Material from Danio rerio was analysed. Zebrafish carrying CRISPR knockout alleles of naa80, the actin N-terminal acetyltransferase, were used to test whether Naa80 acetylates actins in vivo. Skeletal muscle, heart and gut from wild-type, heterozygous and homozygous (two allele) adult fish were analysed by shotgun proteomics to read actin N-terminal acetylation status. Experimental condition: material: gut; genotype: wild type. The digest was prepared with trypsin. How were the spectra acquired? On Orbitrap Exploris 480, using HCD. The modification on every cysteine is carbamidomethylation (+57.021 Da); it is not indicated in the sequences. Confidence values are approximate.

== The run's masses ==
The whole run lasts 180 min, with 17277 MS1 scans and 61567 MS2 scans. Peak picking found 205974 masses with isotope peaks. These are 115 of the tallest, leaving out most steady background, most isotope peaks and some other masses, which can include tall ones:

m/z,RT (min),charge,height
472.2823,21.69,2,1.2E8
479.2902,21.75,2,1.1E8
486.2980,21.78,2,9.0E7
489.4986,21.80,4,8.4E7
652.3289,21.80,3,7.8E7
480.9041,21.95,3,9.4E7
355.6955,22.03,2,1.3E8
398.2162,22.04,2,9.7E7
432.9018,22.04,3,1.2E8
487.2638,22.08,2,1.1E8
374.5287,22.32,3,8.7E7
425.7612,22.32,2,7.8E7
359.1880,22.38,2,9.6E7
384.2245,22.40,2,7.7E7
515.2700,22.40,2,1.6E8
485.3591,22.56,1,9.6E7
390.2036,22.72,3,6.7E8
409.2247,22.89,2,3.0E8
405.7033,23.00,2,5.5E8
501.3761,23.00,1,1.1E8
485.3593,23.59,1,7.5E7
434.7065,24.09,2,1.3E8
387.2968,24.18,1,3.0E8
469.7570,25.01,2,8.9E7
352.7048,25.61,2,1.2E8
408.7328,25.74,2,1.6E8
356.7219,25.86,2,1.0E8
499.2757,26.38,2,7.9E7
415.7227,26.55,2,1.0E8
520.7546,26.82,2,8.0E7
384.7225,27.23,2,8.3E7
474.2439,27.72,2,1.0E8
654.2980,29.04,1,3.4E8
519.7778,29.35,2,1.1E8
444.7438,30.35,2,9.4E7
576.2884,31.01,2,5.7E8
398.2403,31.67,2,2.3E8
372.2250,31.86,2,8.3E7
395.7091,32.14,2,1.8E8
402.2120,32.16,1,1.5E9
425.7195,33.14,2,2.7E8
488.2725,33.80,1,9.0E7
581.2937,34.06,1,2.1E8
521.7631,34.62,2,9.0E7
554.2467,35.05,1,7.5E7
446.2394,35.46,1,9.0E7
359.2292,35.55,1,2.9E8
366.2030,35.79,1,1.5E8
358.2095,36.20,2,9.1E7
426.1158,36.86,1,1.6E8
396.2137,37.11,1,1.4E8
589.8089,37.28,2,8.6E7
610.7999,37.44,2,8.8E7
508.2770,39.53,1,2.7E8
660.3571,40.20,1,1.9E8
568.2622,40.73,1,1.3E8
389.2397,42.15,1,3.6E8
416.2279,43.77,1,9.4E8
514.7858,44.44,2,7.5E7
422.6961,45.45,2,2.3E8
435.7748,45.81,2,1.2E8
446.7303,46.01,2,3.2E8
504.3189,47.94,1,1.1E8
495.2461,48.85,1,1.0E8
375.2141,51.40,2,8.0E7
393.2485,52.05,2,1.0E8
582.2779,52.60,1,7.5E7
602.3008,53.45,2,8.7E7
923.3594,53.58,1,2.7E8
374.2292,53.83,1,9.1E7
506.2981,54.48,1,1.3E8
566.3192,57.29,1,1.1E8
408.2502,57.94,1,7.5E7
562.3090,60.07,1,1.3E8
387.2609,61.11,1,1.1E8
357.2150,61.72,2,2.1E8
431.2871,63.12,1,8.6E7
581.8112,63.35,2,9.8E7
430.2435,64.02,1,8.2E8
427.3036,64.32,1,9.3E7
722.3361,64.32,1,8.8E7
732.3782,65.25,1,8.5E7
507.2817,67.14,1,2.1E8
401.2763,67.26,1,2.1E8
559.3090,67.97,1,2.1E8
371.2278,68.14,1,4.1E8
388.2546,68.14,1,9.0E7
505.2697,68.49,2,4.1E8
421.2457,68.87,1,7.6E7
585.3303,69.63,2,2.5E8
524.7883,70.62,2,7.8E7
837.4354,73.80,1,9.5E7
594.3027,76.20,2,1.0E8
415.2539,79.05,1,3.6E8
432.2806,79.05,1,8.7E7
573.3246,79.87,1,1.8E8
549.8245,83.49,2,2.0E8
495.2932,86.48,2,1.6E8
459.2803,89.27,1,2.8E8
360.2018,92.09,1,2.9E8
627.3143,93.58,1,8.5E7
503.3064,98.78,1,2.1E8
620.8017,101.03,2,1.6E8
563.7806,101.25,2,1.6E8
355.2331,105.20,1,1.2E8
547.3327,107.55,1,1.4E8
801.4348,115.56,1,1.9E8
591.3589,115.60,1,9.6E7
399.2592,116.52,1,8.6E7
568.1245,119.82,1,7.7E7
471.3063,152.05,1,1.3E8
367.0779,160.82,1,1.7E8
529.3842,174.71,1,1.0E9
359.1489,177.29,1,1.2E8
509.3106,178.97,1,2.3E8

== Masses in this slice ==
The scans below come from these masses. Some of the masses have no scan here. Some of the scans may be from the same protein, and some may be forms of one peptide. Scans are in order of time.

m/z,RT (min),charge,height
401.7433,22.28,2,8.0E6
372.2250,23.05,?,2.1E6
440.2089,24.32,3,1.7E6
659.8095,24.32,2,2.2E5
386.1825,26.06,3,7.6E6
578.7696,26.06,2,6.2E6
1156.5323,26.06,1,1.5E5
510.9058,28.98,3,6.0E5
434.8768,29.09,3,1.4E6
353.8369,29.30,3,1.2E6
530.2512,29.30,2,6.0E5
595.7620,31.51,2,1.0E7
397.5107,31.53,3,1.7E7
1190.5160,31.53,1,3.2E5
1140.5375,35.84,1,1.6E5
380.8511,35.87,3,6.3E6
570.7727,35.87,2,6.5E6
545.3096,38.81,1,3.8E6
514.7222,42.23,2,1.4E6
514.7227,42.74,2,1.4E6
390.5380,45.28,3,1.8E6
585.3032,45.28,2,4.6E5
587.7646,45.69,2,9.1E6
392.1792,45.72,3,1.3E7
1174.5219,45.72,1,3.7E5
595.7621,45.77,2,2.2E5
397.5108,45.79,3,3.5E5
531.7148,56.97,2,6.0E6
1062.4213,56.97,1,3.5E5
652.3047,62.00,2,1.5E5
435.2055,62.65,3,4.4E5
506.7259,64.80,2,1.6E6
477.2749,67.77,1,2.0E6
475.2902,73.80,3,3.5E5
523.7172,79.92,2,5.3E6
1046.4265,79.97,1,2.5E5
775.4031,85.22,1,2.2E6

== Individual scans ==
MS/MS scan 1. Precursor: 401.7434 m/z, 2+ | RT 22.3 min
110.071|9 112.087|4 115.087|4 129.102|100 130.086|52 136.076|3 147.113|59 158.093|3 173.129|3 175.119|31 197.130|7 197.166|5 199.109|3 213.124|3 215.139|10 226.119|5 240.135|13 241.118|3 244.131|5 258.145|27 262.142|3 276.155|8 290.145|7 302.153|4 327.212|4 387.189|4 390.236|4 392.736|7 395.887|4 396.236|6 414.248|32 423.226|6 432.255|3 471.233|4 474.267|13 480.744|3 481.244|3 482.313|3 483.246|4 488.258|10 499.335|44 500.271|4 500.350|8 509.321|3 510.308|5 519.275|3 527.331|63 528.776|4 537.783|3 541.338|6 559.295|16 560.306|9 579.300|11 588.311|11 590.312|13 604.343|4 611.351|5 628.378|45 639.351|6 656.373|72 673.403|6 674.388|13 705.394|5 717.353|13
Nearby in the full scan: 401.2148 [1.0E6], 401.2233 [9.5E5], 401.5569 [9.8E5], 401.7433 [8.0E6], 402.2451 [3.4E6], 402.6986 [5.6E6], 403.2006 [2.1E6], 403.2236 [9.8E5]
Assignment: RVASLEK (very likely)
Protein: Vitellogenin 1 (vtg1, Q1LWN2)
Peak annotations:
112.087: imm(R-NH3)
129.102: y1-H2O
130.086: y1-NH3
147.113: y1
258.145: y2-H2O
276.155: y2
327.212: b3
392.736: p-H2O^2+
396.236: b4-H2O
414.248: b4
499.335: a5
509.321: b5-H2O
510.308: b5-NH3
527.331: b5
628.378: a6
639.351: b6-NH3
656.373: b6

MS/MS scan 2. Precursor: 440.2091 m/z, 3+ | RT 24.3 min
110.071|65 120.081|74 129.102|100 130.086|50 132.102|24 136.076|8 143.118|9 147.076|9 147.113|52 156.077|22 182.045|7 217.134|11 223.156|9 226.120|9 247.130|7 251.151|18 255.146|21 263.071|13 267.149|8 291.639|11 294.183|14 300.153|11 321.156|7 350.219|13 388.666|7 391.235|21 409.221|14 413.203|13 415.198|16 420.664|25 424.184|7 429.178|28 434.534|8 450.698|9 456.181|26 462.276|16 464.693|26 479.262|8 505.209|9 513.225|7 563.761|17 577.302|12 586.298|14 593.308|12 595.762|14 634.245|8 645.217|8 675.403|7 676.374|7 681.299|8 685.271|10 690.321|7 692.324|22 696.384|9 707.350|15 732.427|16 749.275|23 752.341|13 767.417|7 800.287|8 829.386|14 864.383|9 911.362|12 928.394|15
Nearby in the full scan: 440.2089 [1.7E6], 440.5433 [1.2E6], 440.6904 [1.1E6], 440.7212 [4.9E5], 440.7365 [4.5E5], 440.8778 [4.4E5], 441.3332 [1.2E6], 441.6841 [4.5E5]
Assignment: KDM[+15.9949]VHDDAPFK (near certain)
Protein: Vitellogenin 1 (vtg1, Q1LWN2)
Peak annotations:
110.071: imm(H)
120.081: imm(F)
129.102: y1-H2O
130.086: y1-NH3
147.113: y1
226.120: b2-H2O
263.071: internal DM[+15.9949]
294.183: y2
391.235: y3
415.198: y7^2+
420.664: b7-NH3^2+
429.178: b7^2+
434.534: p-NH3^3+
456.181: b8-NH3^2+
462.276: y4
464.693: b8^2+
513.225: b9^2+
563.761: y10-CH4SO^2+
577.302: y5
595.762: y10^2+
692.324: y6
829.386: y7
864.383: b8-CH4SO
911.362: b8-NH3
928.394: b8

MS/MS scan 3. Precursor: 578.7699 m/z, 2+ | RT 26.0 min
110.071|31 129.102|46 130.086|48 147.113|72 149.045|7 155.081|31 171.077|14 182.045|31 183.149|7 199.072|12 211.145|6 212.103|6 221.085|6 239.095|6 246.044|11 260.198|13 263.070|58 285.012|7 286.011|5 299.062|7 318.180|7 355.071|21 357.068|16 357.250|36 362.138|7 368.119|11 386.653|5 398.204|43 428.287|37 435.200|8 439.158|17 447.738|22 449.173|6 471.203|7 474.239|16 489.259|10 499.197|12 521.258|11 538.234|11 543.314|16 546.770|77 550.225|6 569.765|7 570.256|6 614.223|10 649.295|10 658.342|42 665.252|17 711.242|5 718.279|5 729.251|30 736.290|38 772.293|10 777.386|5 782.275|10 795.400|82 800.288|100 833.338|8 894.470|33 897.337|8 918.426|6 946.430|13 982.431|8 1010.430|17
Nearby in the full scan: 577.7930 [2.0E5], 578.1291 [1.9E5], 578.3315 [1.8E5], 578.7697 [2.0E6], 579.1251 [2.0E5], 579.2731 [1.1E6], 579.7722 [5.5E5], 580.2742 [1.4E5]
Assignment: DM[+15.9949]VHDDAPLK (near certain)
Protein: a variant or close relative of Vitellogenin 1 (vtg1, Q1LWN2)
Peak annotations:
110.071: imm(H)
129.102: y1-H2O
130.086: y1-NH3
147.113: y1
183.149: internal PL-CO
199.072: b2-CH4SO
211.145: internal PL
260.198: y2
263.070: b2
357.250: y3
362.138: b3
368.119: internal HDD
398.204: y7^2+
428.287: y4
435.200: b4-CH4SO
439.158: internal HDDA
447.738: y8^2+
449.173: b8^2+
471.203: a4
489.259: y9-CH4SO^2+
499.197: b4
521.258: y9^2+
543.314: y5
546.770: p-CH4SO^2+
550.225: b5-CH4SO
569.765: p-H2O^2+
570.256: p-NH3^2+
614.223: b5
658.342: y6
665.252: b6-CH4SO
711.242: b6-H2O
729.251: b6
736.290: b7-CH4SO
772.293: a7
777.386: y7-H2O
782.275: b7-H2O
795.400: y7
800.288: b7
833.338: b8-CH4SO
894.470: y8
897.337: b8
946.430: b9-CH4SO
982.431: a9
1010.430: b9

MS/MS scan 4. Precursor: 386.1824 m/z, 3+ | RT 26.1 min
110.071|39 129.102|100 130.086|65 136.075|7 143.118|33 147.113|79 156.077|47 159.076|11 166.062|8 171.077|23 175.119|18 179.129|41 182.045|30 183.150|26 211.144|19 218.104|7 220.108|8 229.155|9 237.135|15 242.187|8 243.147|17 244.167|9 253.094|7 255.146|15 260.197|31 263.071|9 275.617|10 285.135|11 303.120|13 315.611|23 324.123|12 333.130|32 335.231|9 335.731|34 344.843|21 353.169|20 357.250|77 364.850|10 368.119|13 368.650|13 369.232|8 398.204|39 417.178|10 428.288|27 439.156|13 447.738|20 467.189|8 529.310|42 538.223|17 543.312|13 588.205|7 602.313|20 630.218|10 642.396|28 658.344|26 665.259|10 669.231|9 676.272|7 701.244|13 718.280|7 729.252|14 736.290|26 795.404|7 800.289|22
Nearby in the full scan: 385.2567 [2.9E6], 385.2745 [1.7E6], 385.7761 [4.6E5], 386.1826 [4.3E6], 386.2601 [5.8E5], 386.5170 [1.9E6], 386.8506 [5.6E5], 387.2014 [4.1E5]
Same neutral mass as scan 3, at another charge and at about the same time. Shared peaks include that scan's y2, y3, y4, y5, y6, y7, y7^2+ and y8^2+.
Assignment: DM[+15.9949]VHDDAPLK (near certain)
Protein: a variant or close relative of Vitellogenin 1 (vtg1, Q1LWN2)
Peak annotations:
110.071: imm(H)
129.102: y1-H2O
130.086: y1-NH3
147.113: y1
179.129: y3^2+
242.187: y2-H2O
260.197: y2
263.071: b2
357.250: y3
364.850: p-CH4SO^3+
368.119: internal HDD
398.204: y7^2+
428.288: y4
439.156: internal HDDA
447.738: y8^2+
467.189: internal VHDD
543.312: y5
658.344: y6
729.252: b6
736.290: b7-CH4SO
795.404: y7
800.289: b7

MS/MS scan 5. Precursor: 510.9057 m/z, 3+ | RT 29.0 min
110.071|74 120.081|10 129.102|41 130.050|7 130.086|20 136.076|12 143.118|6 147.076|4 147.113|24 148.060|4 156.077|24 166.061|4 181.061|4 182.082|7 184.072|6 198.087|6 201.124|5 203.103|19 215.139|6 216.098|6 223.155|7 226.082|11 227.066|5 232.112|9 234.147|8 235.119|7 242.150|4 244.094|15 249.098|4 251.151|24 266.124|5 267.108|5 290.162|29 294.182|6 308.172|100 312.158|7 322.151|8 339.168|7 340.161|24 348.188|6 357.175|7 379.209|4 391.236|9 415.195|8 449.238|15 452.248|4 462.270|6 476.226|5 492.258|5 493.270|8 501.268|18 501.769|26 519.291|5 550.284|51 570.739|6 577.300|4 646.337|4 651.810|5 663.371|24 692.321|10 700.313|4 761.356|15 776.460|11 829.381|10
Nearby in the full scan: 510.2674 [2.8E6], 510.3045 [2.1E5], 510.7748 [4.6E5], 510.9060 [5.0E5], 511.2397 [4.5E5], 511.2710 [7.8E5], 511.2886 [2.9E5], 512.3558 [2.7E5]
Compared with scan 2, this peptide measures about 212.09 Da heavier. Shared peaks include scan 2's y1, y2, y3, y4, y5, y6, y7 and y7^2+. Shifted by that mass, divided by the ion's charge: scan 2's b8^2+ to 570.739 (b10^2+ here).
Assignment: NNKDMVHDDAPFK (near certain)
Protein: Vitellogenin 1 (vtg1, Q1LWN2)
Peak annotations:
110.071: imm(H)
120.081: imm(F)
129.102: y1-H2O
130.086: y1-NH3
147.113: y1
294.182: y2
340.161: b3-NH3
391.236: y3
415.195: y7^2+
462.270: y4
570.739: b10^2+
577.300: y5
651.810: y11^2+
692.321: y6
700.313: y12-NH3^2+
829.381: y7

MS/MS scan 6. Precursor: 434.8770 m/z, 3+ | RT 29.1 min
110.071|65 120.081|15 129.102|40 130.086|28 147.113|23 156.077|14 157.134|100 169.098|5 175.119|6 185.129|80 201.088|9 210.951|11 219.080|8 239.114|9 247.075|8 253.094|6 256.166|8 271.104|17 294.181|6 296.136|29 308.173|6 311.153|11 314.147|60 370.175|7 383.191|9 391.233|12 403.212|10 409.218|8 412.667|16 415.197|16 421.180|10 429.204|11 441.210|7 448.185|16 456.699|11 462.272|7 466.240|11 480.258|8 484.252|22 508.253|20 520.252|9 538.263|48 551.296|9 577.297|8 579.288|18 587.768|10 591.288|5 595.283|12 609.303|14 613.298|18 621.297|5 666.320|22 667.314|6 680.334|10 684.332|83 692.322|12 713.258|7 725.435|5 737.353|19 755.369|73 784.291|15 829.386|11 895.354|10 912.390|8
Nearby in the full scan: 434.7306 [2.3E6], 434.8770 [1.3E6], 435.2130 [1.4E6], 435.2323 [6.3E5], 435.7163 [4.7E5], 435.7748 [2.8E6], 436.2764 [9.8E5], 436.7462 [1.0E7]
Relative to scan 2, the neutral mass is about 16.00 Da lighter. Recurring here: scan 2's y1, y2, y3, y4, y5, y6, y7 and y7^2+. Moved by the same mass, divided by the ion's charge: that scan's b7^2+ to 421.180, b8 to 912.390, b8^2+ to 456.699, y10^2+ to 587.768.
Assignment: KDMVHDDAPFK (near certain)
Protein: Vitellogenin 1 (vtg1, Q1LWN2)
Peak annotations:
110.071: imm(H)
120.081: imm(F)
129.102: y1-H2O
130.086: y1-NH3
147.113: y1
294.181: y2
391.233: y3
412.667: b7-NH3^2+
415.197: y7^2+
421.180: b7^2+
429.204: p-NH3^3+
448.185: b8-NH3^2+
456.699: b8^2+
462.272: y4
577.297: y5
587.768: y10^2+
692.322: y6
829.386: y7
895.354: b8-NH3
912.390: b8

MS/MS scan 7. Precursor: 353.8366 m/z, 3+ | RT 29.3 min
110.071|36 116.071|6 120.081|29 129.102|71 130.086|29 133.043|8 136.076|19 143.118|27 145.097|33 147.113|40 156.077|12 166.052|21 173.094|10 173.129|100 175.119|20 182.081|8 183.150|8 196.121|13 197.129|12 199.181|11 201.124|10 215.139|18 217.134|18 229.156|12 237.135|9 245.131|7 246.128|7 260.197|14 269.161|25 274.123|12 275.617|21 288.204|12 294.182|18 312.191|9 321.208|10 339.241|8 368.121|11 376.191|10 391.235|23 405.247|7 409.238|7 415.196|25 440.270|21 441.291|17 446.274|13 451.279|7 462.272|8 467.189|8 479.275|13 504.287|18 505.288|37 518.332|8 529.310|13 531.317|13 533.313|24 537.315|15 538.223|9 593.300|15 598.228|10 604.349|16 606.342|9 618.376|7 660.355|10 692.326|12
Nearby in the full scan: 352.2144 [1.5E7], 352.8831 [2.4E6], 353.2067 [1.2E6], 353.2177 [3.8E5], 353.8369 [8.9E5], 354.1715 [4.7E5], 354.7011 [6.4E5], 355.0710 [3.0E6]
Against scan 6, this peptide measures about 243.12 Da lighter. Recurring here: that scan's y1, y2, y3, y4, y6 and y7^2+.
Assignment: MVHDDAPFK (near certain)
Protein: Vitellogenin 1 (vtg1, Q1LWN2)
Peak annotations:
110.071: imm(H)
120.081: imm(F)
129.102: y1-H2O
130.086: y1-NH3
147.113: y1
196.121: y3^2+
294.182: y2
368.121: internal HDD
391.235: y3
415.196: y7^2+
462.272: y4
467.189: internal VHDD
598.228: b5
692.326: y6

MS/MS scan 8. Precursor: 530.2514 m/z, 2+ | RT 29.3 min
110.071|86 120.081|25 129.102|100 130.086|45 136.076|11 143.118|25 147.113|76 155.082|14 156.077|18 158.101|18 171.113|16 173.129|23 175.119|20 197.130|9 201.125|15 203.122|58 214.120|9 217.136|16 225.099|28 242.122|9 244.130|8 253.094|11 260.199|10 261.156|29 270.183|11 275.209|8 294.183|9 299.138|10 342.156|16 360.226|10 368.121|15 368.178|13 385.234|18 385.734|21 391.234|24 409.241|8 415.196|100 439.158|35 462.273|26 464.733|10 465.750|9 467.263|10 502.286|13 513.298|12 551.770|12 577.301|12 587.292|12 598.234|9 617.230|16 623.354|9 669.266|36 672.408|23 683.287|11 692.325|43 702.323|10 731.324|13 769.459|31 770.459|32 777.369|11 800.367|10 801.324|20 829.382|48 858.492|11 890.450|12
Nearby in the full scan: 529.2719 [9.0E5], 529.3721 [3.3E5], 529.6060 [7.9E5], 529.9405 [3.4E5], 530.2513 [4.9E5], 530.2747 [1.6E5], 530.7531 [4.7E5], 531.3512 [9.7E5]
Same neutral mass as scan 7, in a different charge state and at about the same time. Recurring here: scan 7's b5, y1, y2, y3, y4, y6 and y7^2+.
Assignment: MVHDDAPFK (near certain)
Protein: Vitellogenin 1 (vtg1, Q1LWN2)
Peak annotations:
110.071: imm(H)
120.081: imm(F)
129.102: y1-H2O
130.086: y1-NH3
147.113: y1
203.122: a2
225.099: internal HD-CO
253.094: internal HD
294.183: y2
368.121: internal HDD
368.178: b3
391.234: y3
415.196: y7^2+
439.158: internal HDDA
462.273: y4
464.733: y8^2+
577.301: y5
598.234: b5
669.266: b6
692.325: y6
829.382: y7

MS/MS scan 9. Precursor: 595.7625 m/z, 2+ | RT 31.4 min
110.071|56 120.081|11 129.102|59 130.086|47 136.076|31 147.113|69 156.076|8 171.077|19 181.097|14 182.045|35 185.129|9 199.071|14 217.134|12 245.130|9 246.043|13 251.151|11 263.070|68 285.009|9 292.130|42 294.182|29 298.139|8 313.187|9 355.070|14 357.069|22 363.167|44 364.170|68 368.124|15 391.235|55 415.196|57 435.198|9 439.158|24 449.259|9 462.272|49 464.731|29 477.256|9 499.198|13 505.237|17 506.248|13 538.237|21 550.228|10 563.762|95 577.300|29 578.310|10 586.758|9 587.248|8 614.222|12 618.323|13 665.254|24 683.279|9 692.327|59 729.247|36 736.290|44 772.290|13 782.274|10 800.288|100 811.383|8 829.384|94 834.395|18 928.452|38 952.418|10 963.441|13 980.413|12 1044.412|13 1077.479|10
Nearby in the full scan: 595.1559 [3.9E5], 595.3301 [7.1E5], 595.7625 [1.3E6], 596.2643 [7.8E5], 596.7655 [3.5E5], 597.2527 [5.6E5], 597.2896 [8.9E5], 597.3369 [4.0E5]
Compared with scan 2, the neutral mass is about 128.10 Da lighter. The peaks in common include that scan's y1, y2, y3, y4, y5, y6, y7 and y7^2+. Shifted by that mass: scan 2's b8 to 800.288 (b7 here).
Assignment: DM[+15.9949]VHDDAPFK (near certain)
Protein: Vitellogenin 1 (vtg1, Q1LWN2)
Peak annotations:
110.071: imm(H)
120.081: imm(F)
129.102: y1-H2O
130.086: y1-NH3
147.113: y1
199.071: b2-CH4SO
217.134: internal PF-CO
245.130: internal PF
263.070: b2
294.182: y2
298.139: b3-CH4SO
391.235: y3
415.196: y7^2+
435.198: b4-CH4SO
439.158: internal HDDA
462.272: y4
464.731: y8^2+
499.198: b4
550.228: b5-CH4SO
563.762: p-CH4SO^2+
577.300: y5
586.758: p-H2O^2+
587.248: p-NH3^2+
614.222: b5
665.254: b6-CH4SO
692.327: y6
729.247: b6
736.290: b7-CH4SO
772.290: a7
782.274: b7-H2O
800.288: b7
829.384: y7
928.452: y8
980.413: b9-CH4SO
1044.412: b9

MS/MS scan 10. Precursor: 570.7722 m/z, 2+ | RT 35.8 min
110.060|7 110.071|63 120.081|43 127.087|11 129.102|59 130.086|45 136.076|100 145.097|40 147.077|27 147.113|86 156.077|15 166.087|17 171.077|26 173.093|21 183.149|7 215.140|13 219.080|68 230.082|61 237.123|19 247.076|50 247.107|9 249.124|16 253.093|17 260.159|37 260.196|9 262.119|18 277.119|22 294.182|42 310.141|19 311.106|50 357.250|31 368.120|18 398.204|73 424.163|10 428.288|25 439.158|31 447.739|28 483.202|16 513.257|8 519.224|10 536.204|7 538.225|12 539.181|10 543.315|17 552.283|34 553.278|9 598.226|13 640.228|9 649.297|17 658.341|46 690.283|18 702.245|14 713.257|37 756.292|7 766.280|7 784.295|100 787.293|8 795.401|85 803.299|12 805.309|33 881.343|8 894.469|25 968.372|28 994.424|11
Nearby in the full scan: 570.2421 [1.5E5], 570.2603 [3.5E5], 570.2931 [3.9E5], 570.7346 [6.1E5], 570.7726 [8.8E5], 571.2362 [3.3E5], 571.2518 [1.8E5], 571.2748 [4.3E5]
Compared with scan 3, the neutral mass is about 16.00 Da lighter. Shared peaks include that scan's y3, y4, y5, y6, y7, y7^2+, y8 and y8^2+. Shifted by that mass: that scan's b2 to 247.076, b4 to 483.202, b5 to 598.226, b6 to 713.257, b7 to 784.295.
Assignment: DMVHDDAPLK (near certain)
Protein: a variant or close relative of Vitellogenin 1 (vtg1, Q1LWN2)
Peak annotations:
110.071: imm(H)
129.102: y1-H2O
130.086: y1-NH3
147.113: y1
219.080: a2
247.076: b2
253.093: internal HD
260.196: y2
357.250: y3
368.120: internal HDD
398.204: y7^2+
428.288: y4
439.158: internal HDDA
447.739: y8^2+
483.202: b4
513.257: y9^2+
543.315: y5
598.226: b5
658.341: y6
713.257: b6
766.280: b7-H2O
784.295: b7
795.401: y7
881.343: b8
894.469: y8
994.424: b9

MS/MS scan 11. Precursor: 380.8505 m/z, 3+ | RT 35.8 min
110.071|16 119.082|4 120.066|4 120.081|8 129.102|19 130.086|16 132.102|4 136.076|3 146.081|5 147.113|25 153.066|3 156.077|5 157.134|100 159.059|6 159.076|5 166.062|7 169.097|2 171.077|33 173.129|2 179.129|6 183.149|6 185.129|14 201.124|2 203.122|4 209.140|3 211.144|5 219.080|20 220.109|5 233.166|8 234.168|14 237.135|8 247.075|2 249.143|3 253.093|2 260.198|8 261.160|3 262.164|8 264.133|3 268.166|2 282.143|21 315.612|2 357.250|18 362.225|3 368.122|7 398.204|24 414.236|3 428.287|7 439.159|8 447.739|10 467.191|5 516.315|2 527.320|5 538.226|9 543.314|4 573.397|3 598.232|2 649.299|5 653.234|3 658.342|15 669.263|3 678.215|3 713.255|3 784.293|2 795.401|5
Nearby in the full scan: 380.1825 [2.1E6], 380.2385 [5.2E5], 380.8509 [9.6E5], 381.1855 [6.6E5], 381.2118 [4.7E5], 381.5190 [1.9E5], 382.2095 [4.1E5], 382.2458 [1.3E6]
The same neutral mass as scan 10, in a different charge state and at about the same time. The peaks in common include scan 10's y2, y3, y4, y5, y6, y7, y7^2+ and y8^2+.
Assignment: DMVHDDAPLK (near certain)
Protein: a variant or close relative of Vitellogenin 1 (vtg1, Q1LWN2)
Peak annotations:
110.071: imm(H)
129.102: y1-H2O
130.086: y1-NH3
147.113: y1
179.129: y3^2+
219.080: a2
247.075: b2
260.198: y2
357.250: y3
368.122: internal HDD
398.204: y7^2+
428.287: y4
439.159: internal HDDA
447.739: y8^2+
467.191: internal VHDD
543.314: y5
598.232: b5
658.342: y6
713.255: b6
784.293: b7
795.401: y7

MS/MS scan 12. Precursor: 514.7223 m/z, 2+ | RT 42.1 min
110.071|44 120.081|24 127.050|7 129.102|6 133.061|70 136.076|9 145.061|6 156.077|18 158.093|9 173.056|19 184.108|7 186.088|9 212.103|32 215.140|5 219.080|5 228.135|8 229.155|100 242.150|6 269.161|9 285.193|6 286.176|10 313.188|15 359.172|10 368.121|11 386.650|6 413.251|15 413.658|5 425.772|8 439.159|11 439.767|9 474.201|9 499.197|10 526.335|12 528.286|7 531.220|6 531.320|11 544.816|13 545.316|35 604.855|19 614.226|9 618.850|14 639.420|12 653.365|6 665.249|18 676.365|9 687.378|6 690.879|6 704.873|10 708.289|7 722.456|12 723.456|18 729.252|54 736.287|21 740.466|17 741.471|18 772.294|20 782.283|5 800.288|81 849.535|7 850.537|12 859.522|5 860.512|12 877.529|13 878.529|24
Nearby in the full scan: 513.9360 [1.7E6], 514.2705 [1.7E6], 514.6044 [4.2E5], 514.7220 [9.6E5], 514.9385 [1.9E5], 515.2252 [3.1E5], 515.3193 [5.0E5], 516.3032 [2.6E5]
Against scan 3, this peptide measures about 128.10 Da lighter. Recurring here: that scan's b4, b5, b6 and b7. Shifted by that mass: that scan's y3 to 229.155 (y2 here).
Assignment: DM[+15.9949]VHDDAPL (very likely)
Protein: a variant or close relative of Vitellogenin 1 (vtg1, Q1LWN2)
Peak annotations:
110.071: imm(H)
229.155: y2
368.121: internal HDD
439.159: internal HDDA
499.197: b4
614.226: b5
665.249: b6-CH4SO
729.252: b6
736.287: b7-CH4SO
772.294: a7
782.283: b7-H2O
800.288: b7

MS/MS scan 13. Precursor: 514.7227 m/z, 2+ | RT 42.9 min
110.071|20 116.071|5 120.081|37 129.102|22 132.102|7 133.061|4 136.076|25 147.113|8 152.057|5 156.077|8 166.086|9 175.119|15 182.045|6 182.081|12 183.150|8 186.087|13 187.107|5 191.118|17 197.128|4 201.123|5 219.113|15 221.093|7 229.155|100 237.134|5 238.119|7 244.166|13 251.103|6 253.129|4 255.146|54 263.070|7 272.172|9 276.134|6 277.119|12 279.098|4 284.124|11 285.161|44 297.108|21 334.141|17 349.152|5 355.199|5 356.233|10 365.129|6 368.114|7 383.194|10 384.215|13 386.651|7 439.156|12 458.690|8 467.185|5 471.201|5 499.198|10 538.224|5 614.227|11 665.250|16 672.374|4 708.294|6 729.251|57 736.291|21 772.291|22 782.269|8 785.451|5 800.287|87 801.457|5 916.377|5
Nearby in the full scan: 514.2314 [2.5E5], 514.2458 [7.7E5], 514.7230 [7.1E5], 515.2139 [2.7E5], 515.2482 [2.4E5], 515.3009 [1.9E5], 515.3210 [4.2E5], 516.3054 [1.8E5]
The same precursor as scan 12. Shared peaks include scan 12's b4, b5, b6, b7 and y2.
Assignment: DM[+15.9949]VHDDAPL (near certain)
Protein: a variant or close relative of Vitellogenin 1 (vtg1, Q1LWN2)
Peak annotations:
110.071: imm(H)
132.102: y1
229.155: y2
263.070: b2
284.124: internal DAP
334.141: a3
365.129: b6^2+
439.156: internal HDDA
471.201: a4
499.198: b4
614.227: b5
665.250: b6-CH4SO
729.251: b6
736.291: b7-CH4SO
772.291: a7
800.287: b7

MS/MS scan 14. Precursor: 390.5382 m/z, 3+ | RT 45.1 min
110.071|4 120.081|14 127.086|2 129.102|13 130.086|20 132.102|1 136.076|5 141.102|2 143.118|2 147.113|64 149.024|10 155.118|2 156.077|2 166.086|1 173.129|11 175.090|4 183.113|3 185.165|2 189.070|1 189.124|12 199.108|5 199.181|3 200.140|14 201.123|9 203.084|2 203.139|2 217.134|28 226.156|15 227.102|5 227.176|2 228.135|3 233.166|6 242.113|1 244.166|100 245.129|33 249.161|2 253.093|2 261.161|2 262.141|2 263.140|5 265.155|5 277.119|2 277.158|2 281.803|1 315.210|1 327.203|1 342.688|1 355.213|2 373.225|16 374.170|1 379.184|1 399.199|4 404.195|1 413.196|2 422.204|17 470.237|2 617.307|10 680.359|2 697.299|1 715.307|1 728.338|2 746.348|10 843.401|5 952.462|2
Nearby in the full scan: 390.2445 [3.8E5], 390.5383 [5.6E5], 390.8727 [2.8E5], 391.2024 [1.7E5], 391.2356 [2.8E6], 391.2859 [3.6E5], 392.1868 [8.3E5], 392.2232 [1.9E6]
Assignment: NLVPEFAHDK (near certain)
Protein: Vitellogenin 1 (vtg1, Q1LWN2)
Peak annotations:
110.071: imm(H)
120.081: imm(F)
129.102: y1-H2O
130.086: y1-NH3
147.113: y1
200.140: a2
228.135: b2
262.141: y2
281.803: y7^3+
327.203: b3
374.170: internal PEF
399.199: y3
413.196: y7-H2O^2+
422.204: y7^2+
470.237: y4
617.307: y5
697.299: internal PEFAHD
728.338: y6-H2O
746.348: y6
843.401: y7

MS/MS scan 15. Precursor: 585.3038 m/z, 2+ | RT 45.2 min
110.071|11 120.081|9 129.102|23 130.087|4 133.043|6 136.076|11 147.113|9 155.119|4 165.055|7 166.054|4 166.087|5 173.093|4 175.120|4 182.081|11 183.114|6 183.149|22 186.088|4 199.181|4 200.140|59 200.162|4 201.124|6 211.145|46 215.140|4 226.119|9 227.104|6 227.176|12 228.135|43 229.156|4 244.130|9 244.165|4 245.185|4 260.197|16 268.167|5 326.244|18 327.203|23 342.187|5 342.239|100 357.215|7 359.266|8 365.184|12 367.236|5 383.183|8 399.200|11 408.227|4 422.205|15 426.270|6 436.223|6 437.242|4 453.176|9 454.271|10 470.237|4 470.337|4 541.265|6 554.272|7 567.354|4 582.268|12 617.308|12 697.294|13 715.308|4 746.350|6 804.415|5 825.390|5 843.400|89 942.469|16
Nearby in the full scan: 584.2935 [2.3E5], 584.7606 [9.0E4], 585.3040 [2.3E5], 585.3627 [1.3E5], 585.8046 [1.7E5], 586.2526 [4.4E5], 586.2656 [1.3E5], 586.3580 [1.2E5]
The same neutral mass as scan 14, in a different charge state and at about the same time. The peaks in common include that scan's b3, y1, y3, y4, y5, y6, y7 and y7^2+.
Assignment: NLVPEFAHDK (near certain)
Protein: Vitellogenin 1 (vtg1, Q1LWN2)
Peak annotations:
110.071: imm(H)
120.081: imm(F)
129.102: y1-H2O
130.087: y1-NH3
147.113: y1
200.140: a2
228.135: b2
244.130: y2-H2O
327.203: b3
399.200: y3
422.205: y7^2+
470.237: y4
582.268: internal PEFAH
617.308: y5
697.294: internal PEFAHD
746.350: y6
825.390: y7-H2O
843.400: y7
942.469: y8

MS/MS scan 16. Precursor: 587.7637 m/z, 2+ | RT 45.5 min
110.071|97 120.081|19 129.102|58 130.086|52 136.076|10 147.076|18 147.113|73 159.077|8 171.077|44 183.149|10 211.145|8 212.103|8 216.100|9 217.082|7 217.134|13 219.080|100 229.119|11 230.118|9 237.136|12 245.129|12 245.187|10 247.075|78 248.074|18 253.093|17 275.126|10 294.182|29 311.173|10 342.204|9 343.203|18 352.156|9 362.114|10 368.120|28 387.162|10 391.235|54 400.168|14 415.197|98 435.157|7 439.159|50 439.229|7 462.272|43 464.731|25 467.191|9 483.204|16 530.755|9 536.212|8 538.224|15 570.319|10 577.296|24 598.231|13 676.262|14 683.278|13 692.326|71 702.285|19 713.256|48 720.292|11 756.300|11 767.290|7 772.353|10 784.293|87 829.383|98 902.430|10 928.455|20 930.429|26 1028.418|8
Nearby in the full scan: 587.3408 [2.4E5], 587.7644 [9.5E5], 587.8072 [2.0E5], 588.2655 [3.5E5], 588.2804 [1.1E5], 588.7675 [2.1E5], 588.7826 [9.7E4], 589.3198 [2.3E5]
Compared with scan 9, this peptide measures about 16.00 Da lighter. The peaks in common include that scan's y3, y4, y5, y6, y7, y7^2+, y8 and y8^2+. Moved by the same mass: that scan's b2 to 247.075, b4 to 483.204, b5 to 598.231, b6 to 713.256, b7 to 784.293.
Assignment: DMVHDDAPFK (near certain)
Protein: Vitellogenin 1 (vtg1, Q1LWN2)
Peak annotations:
110.071: imm(H)
120.081: imm(F)
129.102: y1-H2O
130.086: y1-NH3
147.113: y1
217.134: internal PF-CO
219.080: a2
237.136: internal VH
245.129: internal PF
247.075: b2
253.093: internal HD
294.182: y2
368.120: internal HDD
391.235: y3
415.197: y7^2+
439.159: internal HDDA
462.272: y4
464.731: y8^2+
467.191: internal VHDD
483.204: b4
577.296: y5
598.231: b5
692.326: y6
713.256: b6
756.300: a7
784.293: b7
829.383: y7
928.455: y8
1028.418: b9

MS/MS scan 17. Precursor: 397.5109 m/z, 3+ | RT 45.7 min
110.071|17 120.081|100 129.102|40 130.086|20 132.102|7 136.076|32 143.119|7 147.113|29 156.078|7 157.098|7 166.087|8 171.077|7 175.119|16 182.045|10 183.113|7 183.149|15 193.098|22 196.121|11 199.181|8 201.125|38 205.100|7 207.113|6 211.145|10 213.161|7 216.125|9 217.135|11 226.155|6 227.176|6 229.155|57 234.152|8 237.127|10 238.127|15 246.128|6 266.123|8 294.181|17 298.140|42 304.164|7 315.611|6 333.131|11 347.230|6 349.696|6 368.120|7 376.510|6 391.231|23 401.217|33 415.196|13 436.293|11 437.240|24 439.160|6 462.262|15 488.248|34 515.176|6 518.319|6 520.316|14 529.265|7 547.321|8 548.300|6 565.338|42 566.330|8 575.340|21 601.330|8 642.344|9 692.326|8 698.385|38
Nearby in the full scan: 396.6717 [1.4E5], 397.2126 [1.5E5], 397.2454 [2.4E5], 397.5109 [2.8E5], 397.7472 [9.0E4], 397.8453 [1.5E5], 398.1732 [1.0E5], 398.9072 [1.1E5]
The same neutral mass as scan 9, at another charge, but 14 min later. Recurring here: scan 9's y1, y2, y3, y4, y6 and y7^2+.
Assignment: DM[+15.9949]VHDDAPFK (near certain)
Protein: Vitellogenin 1 (vtg1, Q1LWN2)
Peak annotations:
110.071: imm(H)
120.081: imm(F)
129.102: y1-H2O
130.086: y1-NH3
147.113: y1
196.121: y3^2+
294.181: y2
298.140: b3-CH4SO
368.120: internal HDD
391.231: y3
415.196: y7^2+
439.160: internal HDDA
462.262: y4
692.326: y6

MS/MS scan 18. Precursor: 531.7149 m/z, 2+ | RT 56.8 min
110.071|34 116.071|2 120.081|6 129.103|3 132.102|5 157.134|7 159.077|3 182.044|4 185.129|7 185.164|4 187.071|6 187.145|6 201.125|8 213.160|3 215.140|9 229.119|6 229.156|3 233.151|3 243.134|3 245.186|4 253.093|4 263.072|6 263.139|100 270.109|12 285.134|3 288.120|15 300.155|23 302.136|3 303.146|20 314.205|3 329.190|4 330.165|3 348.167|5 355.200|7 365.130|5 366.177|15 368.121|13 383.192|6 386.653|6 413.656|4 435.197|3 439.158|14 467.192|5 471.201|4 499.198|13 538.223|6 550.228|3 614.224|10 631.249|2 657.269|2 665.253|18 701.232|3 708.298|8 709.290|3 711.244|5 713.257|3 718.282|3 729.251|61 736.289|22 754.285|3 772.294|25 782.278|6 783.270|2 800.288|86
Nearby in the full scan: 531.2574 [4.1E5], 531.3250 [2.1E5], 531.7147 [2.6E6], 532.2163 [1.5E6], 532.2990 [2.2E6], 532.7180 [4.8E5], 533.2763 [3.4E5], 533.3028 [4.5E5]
Against scan 9, the neutral mass is about 128.10 Da lighter. The peaks in common include scan 9's b2, b4, b5, b6 and b7. Shifted by that mass: that scan's y3 to 263.139 (y2 here).
Assignment: DM[+15.9949]VHDDAPF (near certain)
Protein: Vitellogenin 1 (vtg1, Q1LWN2)
Peak annotations:
110.071: imm(H)
120.081: imm(F)
159.077: internal DA-CO
187.071: internal DA
253.093: internal HD
263.072: b2
263.139: y2
365.130: b6^2+
368.121: internal HDD
435.197: b4-CH4SO
439.158: internal HDDA
467.192: internal VHDD
471.201: a4
499.198: b4
550.228: b5-CH4SO
614.224: b5
665.253: b6-CH4SO
711.244: b6-H2O
729.251: b6
736.289: b7-CH4SO
772.294: a7
782.278: b7-H2O
800.288: b7

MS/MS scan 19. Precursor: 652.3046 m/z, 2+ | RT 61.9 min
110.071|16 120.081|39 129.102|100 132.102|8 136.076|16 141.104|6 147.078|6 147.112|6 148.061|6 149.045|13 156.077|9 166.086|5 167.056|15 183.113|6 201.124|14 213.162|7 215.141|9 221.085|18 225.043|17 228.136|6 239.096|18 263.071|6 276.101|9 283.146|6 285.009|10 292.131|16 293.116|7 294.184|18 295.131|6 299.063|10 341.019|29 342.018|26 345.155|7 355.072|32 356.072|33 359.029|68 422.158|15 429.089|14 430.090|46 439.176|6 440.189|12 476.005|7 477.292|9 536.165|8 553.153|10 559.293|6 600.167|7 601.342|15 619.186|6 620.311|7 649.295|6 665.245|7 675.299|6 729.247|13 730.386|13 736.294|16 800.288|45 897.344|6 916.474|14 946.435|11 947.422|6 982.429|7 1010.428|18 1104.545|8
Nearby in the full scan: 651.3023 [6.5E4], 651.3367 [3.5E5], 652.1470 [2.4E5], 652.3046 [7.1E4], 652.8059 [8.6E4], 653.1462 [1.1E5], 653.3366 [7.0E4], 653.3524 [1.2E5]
Compared with scan 4, the neutral mass is about 147.07 Da heavier. The peaks in common include scan 4's b2, b6 and b7. Shifted by that mass: scan 4's y1 to 294.184 (y2 here).
Assignment: DM[+15.9949]VHDDAPLKF (likely)
Protein: a variant or close relative of Vitellogenin 1 (vtg1, Q1LWN2), if the peptide is right
Peak annotations:
110.071: imm(H)
120.081: imm(F)
166.086: y1
263.071: b2
294.184: y2
729.247: b6
736.294: b7-CH4SO
800.288: b7
897.344: b8
946.435: b9-CH4SO
982.429: a9
1010.428: b9

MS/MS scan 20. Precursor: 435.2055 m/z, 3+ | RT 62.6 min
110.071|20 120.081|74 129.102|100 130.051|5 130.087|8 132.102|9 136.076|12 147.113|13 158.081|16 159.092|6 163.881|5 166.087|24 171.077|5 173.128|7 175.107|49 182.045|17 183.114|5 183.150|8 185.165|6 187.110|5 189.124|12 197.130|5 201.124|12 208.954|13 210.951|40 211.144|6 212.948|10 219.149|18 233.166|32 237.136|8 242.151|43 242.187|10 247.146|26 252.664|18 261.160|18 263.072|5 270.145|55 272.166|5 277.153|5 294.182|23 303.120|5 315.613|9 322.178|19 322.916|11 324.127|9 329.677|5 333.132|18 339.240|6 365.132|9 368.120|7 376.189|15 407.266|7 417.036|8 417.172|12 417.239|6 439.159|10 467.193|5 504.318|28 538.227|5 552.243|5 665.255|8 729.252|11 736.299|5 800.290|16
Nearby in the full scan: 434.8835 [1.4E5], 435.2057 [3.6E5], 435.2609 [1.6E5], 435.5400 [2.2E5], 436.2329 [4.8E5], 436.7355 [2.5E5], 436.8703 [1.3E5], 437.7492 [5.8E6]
Compared with scan 4, the neutral mass is about 147.07 Da heavier. The peaks in common include that scan's b2, b6 and b7. Moved by the same mass, divided by the ion's charge: that scan's y1 to 294.182 (y2 here), y2 to 407.266 (y3 here), y3 to 504.318 (y4 here), y3^2+ to 252.664 (y4^2+ here).
Assignment: DM[+15.9949]VHDDAPLKF (near certain)
Protein: a variant or close relative of Vitellogenin 1 (vtg1, Q1LWN2)
Peak annotations:
110.071: imm(H)
120.081: imm(F)
166.087: y1
252.664: y4^2+
263.072: b2
277.153: y2-NH3
294.182: y2
339.240: internal PLK
365.132: b6^2+
368.120: internal HDD
407.266: y3
439.159: internal HDDA
467.193: internal VHDD
504.318: y4
665.255: b6-CH4SO
729.252: b6
800.290: b7

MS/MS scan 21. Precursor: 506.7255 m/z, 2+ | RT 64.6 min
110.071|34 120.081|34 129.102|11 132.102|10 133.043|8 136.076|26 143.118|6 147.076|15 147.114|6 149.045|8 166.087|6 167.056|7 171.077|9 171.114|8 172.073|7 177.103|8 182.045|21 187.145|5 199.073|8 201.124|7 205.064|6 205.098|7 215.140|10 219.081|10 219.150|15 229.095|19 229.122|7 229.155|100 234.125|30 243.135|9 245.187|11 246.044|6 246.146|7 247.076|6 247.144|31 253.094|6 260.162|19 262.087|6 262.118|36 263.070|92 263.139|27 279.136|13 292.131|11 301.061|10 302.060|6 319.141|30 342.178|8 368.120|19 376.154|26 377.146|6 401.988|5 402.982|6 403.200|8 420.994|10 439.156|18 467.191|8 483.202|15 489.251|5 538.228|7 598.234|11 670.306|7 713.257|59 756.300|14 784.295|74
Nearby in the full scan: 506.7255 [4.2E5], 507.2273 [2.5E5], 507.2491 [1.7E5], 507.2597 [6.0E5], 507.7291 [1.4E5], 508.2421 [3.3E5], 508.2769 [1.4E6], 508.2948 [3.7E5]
Relative to scan 12, this peptide measures about 15.99 Da lighter. Recurring here: that scan's y2. Shifted by that mass: that scan's b4 to 483.202, b5 to 598.234, b6 to 713.257, b7 to 784.295.
Assignment: DMVHDDAPL (near certain)
Protein: a variant or close relative of Vitellogenin 1 (vtg1, Q1LWN2)
Peak annotations:
110.071: imm(H)
132.102: y1
219.081: a2
229.155: y2
247.076: b2
368.120: internal HDD
439.156: internal HDDA
467.191: internal VHDD
483.202: b4
598.234: b5
713.257: b6
756.300: a7
784.295: b7

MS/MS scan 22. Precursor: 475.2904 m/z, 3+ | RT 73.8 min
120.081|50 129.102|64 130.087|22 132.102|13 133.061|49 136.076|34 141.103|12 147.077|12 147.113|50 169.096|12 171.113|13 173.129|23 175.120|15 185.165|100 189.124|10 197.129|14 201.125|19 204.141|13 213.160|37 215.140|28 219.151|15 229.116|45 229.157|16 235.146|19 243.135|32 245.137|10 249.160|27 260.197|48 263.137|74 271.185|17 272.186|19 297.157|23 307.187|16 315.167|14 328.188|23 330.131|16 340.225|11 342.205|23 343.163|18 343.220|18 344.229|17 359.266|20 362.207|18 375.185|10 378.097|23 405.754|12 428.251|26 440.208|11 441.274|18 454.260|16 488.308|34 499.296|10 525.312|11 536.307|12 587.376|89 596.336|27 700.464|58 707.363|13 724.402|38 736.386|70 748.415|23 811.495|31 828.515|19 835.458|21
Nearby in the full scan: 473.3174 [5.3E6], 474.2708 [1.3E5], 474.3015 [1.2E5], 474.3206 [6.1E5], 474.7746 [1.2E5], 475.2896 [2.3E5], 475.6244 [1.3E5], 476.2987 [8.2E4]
Assignment: IKDAPAQIVEVLK (near certain)
Protein: a variant or close relative of Vitellogenin 1 (vtg1, Q1LWN2)
Peak annotations:
129.102: y1-H2O
130.087: y1-NH3
147.113: y1
260.197: y2
297.157: internal PAQ
315.167: internal KDA
328.188: internal VEV
342.205: internal IVE
359.266: y3
405.754: y7-H2O^2+
428.251: b4
441.274: y8-H2O^2+
488.308: y4
587.376: y5
596.336: b6
700.464: y6
724.402: b7
811.495: y7-NH3
828.515: y7

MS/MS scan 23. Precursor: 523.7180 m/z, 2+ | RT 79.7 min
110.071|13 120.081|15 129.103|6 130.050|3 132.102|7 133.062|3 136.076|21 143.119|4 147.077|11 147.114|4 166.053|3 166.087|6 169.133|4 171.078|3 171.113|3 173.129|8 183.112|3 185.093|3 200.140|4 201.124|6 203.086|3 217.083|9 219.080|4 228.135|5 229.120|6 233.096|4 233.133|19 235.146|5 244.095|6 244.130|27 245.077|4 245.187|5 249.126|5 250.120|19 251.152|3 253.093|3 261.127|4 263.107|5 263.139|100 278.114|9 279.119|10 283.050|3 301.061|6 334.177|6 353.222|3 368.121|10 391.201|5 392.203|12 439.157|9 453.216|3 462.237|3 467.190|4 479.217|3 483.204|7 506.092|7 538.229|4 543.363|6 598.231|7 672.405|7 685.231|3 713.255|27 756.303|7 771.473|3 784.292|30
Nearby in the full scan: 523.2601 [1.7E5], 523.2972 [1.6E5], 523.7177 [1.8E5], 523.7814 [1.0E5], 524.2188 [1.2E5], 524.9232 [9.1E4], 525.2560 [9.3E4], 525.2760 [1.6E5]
Against scan 18, the neutral mass is about 15.99 Da lighter. The peaks in common include scan 18's y2. Shifted by that mass: scan 18's b4 to 483.204, b5 to 598.231, b6 to 713.255, b7 to 784.292.
Assignment: DMVHDDAPF (near certain)
Protein: Vitellogenin 1 (vtg1, Q1LWN2)
Peak annotations:
110.071: imm(H)
120.081: imm(F)
166.087: y1
219.080: a2
263.139: y2
334.177: y3
368.121: internal HDD
439.157: internal HDDA
467.190: internal VHDD
483.204: b4
598.231: b5
713.255: b6
756.303: a7
784.292: b7

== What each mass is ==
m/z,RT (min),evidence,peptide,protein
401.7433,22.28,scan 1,RVASLEK,vtg1
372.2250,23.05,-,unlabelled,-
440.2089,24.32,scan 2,KDM[+15.9949]VHDDAPFK,vtg1
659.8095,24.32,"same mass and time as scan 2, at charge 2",KDM[+15.9949]VHDDAPFK,vtg1
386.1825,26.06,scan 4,DM[+15.9949]VHDDAPLK,a variant or close relative of vtg1
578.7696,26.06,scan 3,DM[+15.9949]VHDDAPLK,a variant or close relative of vtg1
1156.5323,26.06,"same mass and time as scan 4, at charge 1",DM[+15.9949]VHDDAPLK,a variant or close relative of vtg1
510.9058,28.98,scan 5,NNKDMVHDDAPFK,vtg1
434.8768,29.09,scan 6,KDMVHDDAPFK,vtg1
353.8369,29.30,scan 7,MVHDDAPFK,vtg1
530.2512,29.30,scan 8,MVHDDAPFK,vtg1
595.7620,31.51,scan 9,DM[+15.9949]VHDDAPFK,vtg1
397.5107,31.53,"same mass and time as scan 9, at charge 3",DM[+15.9949]VHDDAPFK,vtg1
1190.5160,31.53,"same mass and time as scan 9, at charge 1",DM[+15.9949]VHDDAPFK,vtg1
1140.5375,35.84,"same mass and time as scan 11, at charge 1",DMVHDDAPLK,a variant or close relative of vtg1
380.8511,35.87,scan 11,DMVHDDAPLK,a variant or close relative of vtg1
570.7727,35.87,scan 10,DMVHDDAPLK,a variant or close relative of vtg1
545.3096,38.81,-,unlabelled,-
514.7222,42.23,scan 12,DM[+15.9949]VHDDAPL,a variant or close relative of vtg1
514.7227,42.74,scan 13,DM[+15.9949]VHDDAPL,a variant or close relative of vtg1
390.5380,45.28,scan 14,NLVPEFAHDK,vtg1
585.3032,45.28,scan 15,NLVPEFAHDK,vtg1
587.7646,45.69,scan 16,DMVHDDAPFK,vtg1
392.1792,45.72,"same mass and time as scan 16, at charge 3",DMVHDDAPFK,vtg1
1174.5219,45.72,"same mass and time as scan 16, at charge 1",DMVHDDAPFK,vtg1
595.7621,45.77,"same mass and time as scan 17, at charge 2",DM[+15.9949]VHDDAPFK,vtg1
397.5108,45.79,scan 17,DM[+15.9949]VHDDAPFK,vtg1
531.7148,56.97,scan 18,DM[+15.9949]VHDDAPF,vtg1
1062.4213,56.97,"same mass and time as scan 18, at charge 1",DM[+15.9949]VHDDAPF,vtg1
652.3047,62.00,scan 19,DM[+15.9949]VHDDAPLKF (uncertain),"a variant or close relative of vtg1, if the peptide is right"
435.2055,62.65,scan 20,DM[+15.9949]VHDDAPLKF,a variant or close relative of vtg1
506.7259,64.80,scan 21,DMVHDDAPL,a variant or close relative of vtg1
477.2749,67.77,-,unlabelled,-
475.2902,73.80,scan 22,IKDAPAQIVEVLK,a variant or close relative of vtg1
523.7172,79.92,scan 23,DMVHDDAPF,vtg1
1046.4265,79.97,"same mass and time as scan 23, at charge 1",DMVHDDAPF,vtg1
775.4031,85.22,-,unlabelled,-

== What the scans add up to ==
- Scans 1, 2, 3, 4, 5, 6, 7, 8, 9, 10, 11, 12, 13, 14, 15, 16, 17, 18, 20, 21, 22 and 23: 11 peptides of Vitellogenin 1 (vtg1, Q1LWN2) or of its close relatives. Scan 19 may belong here too.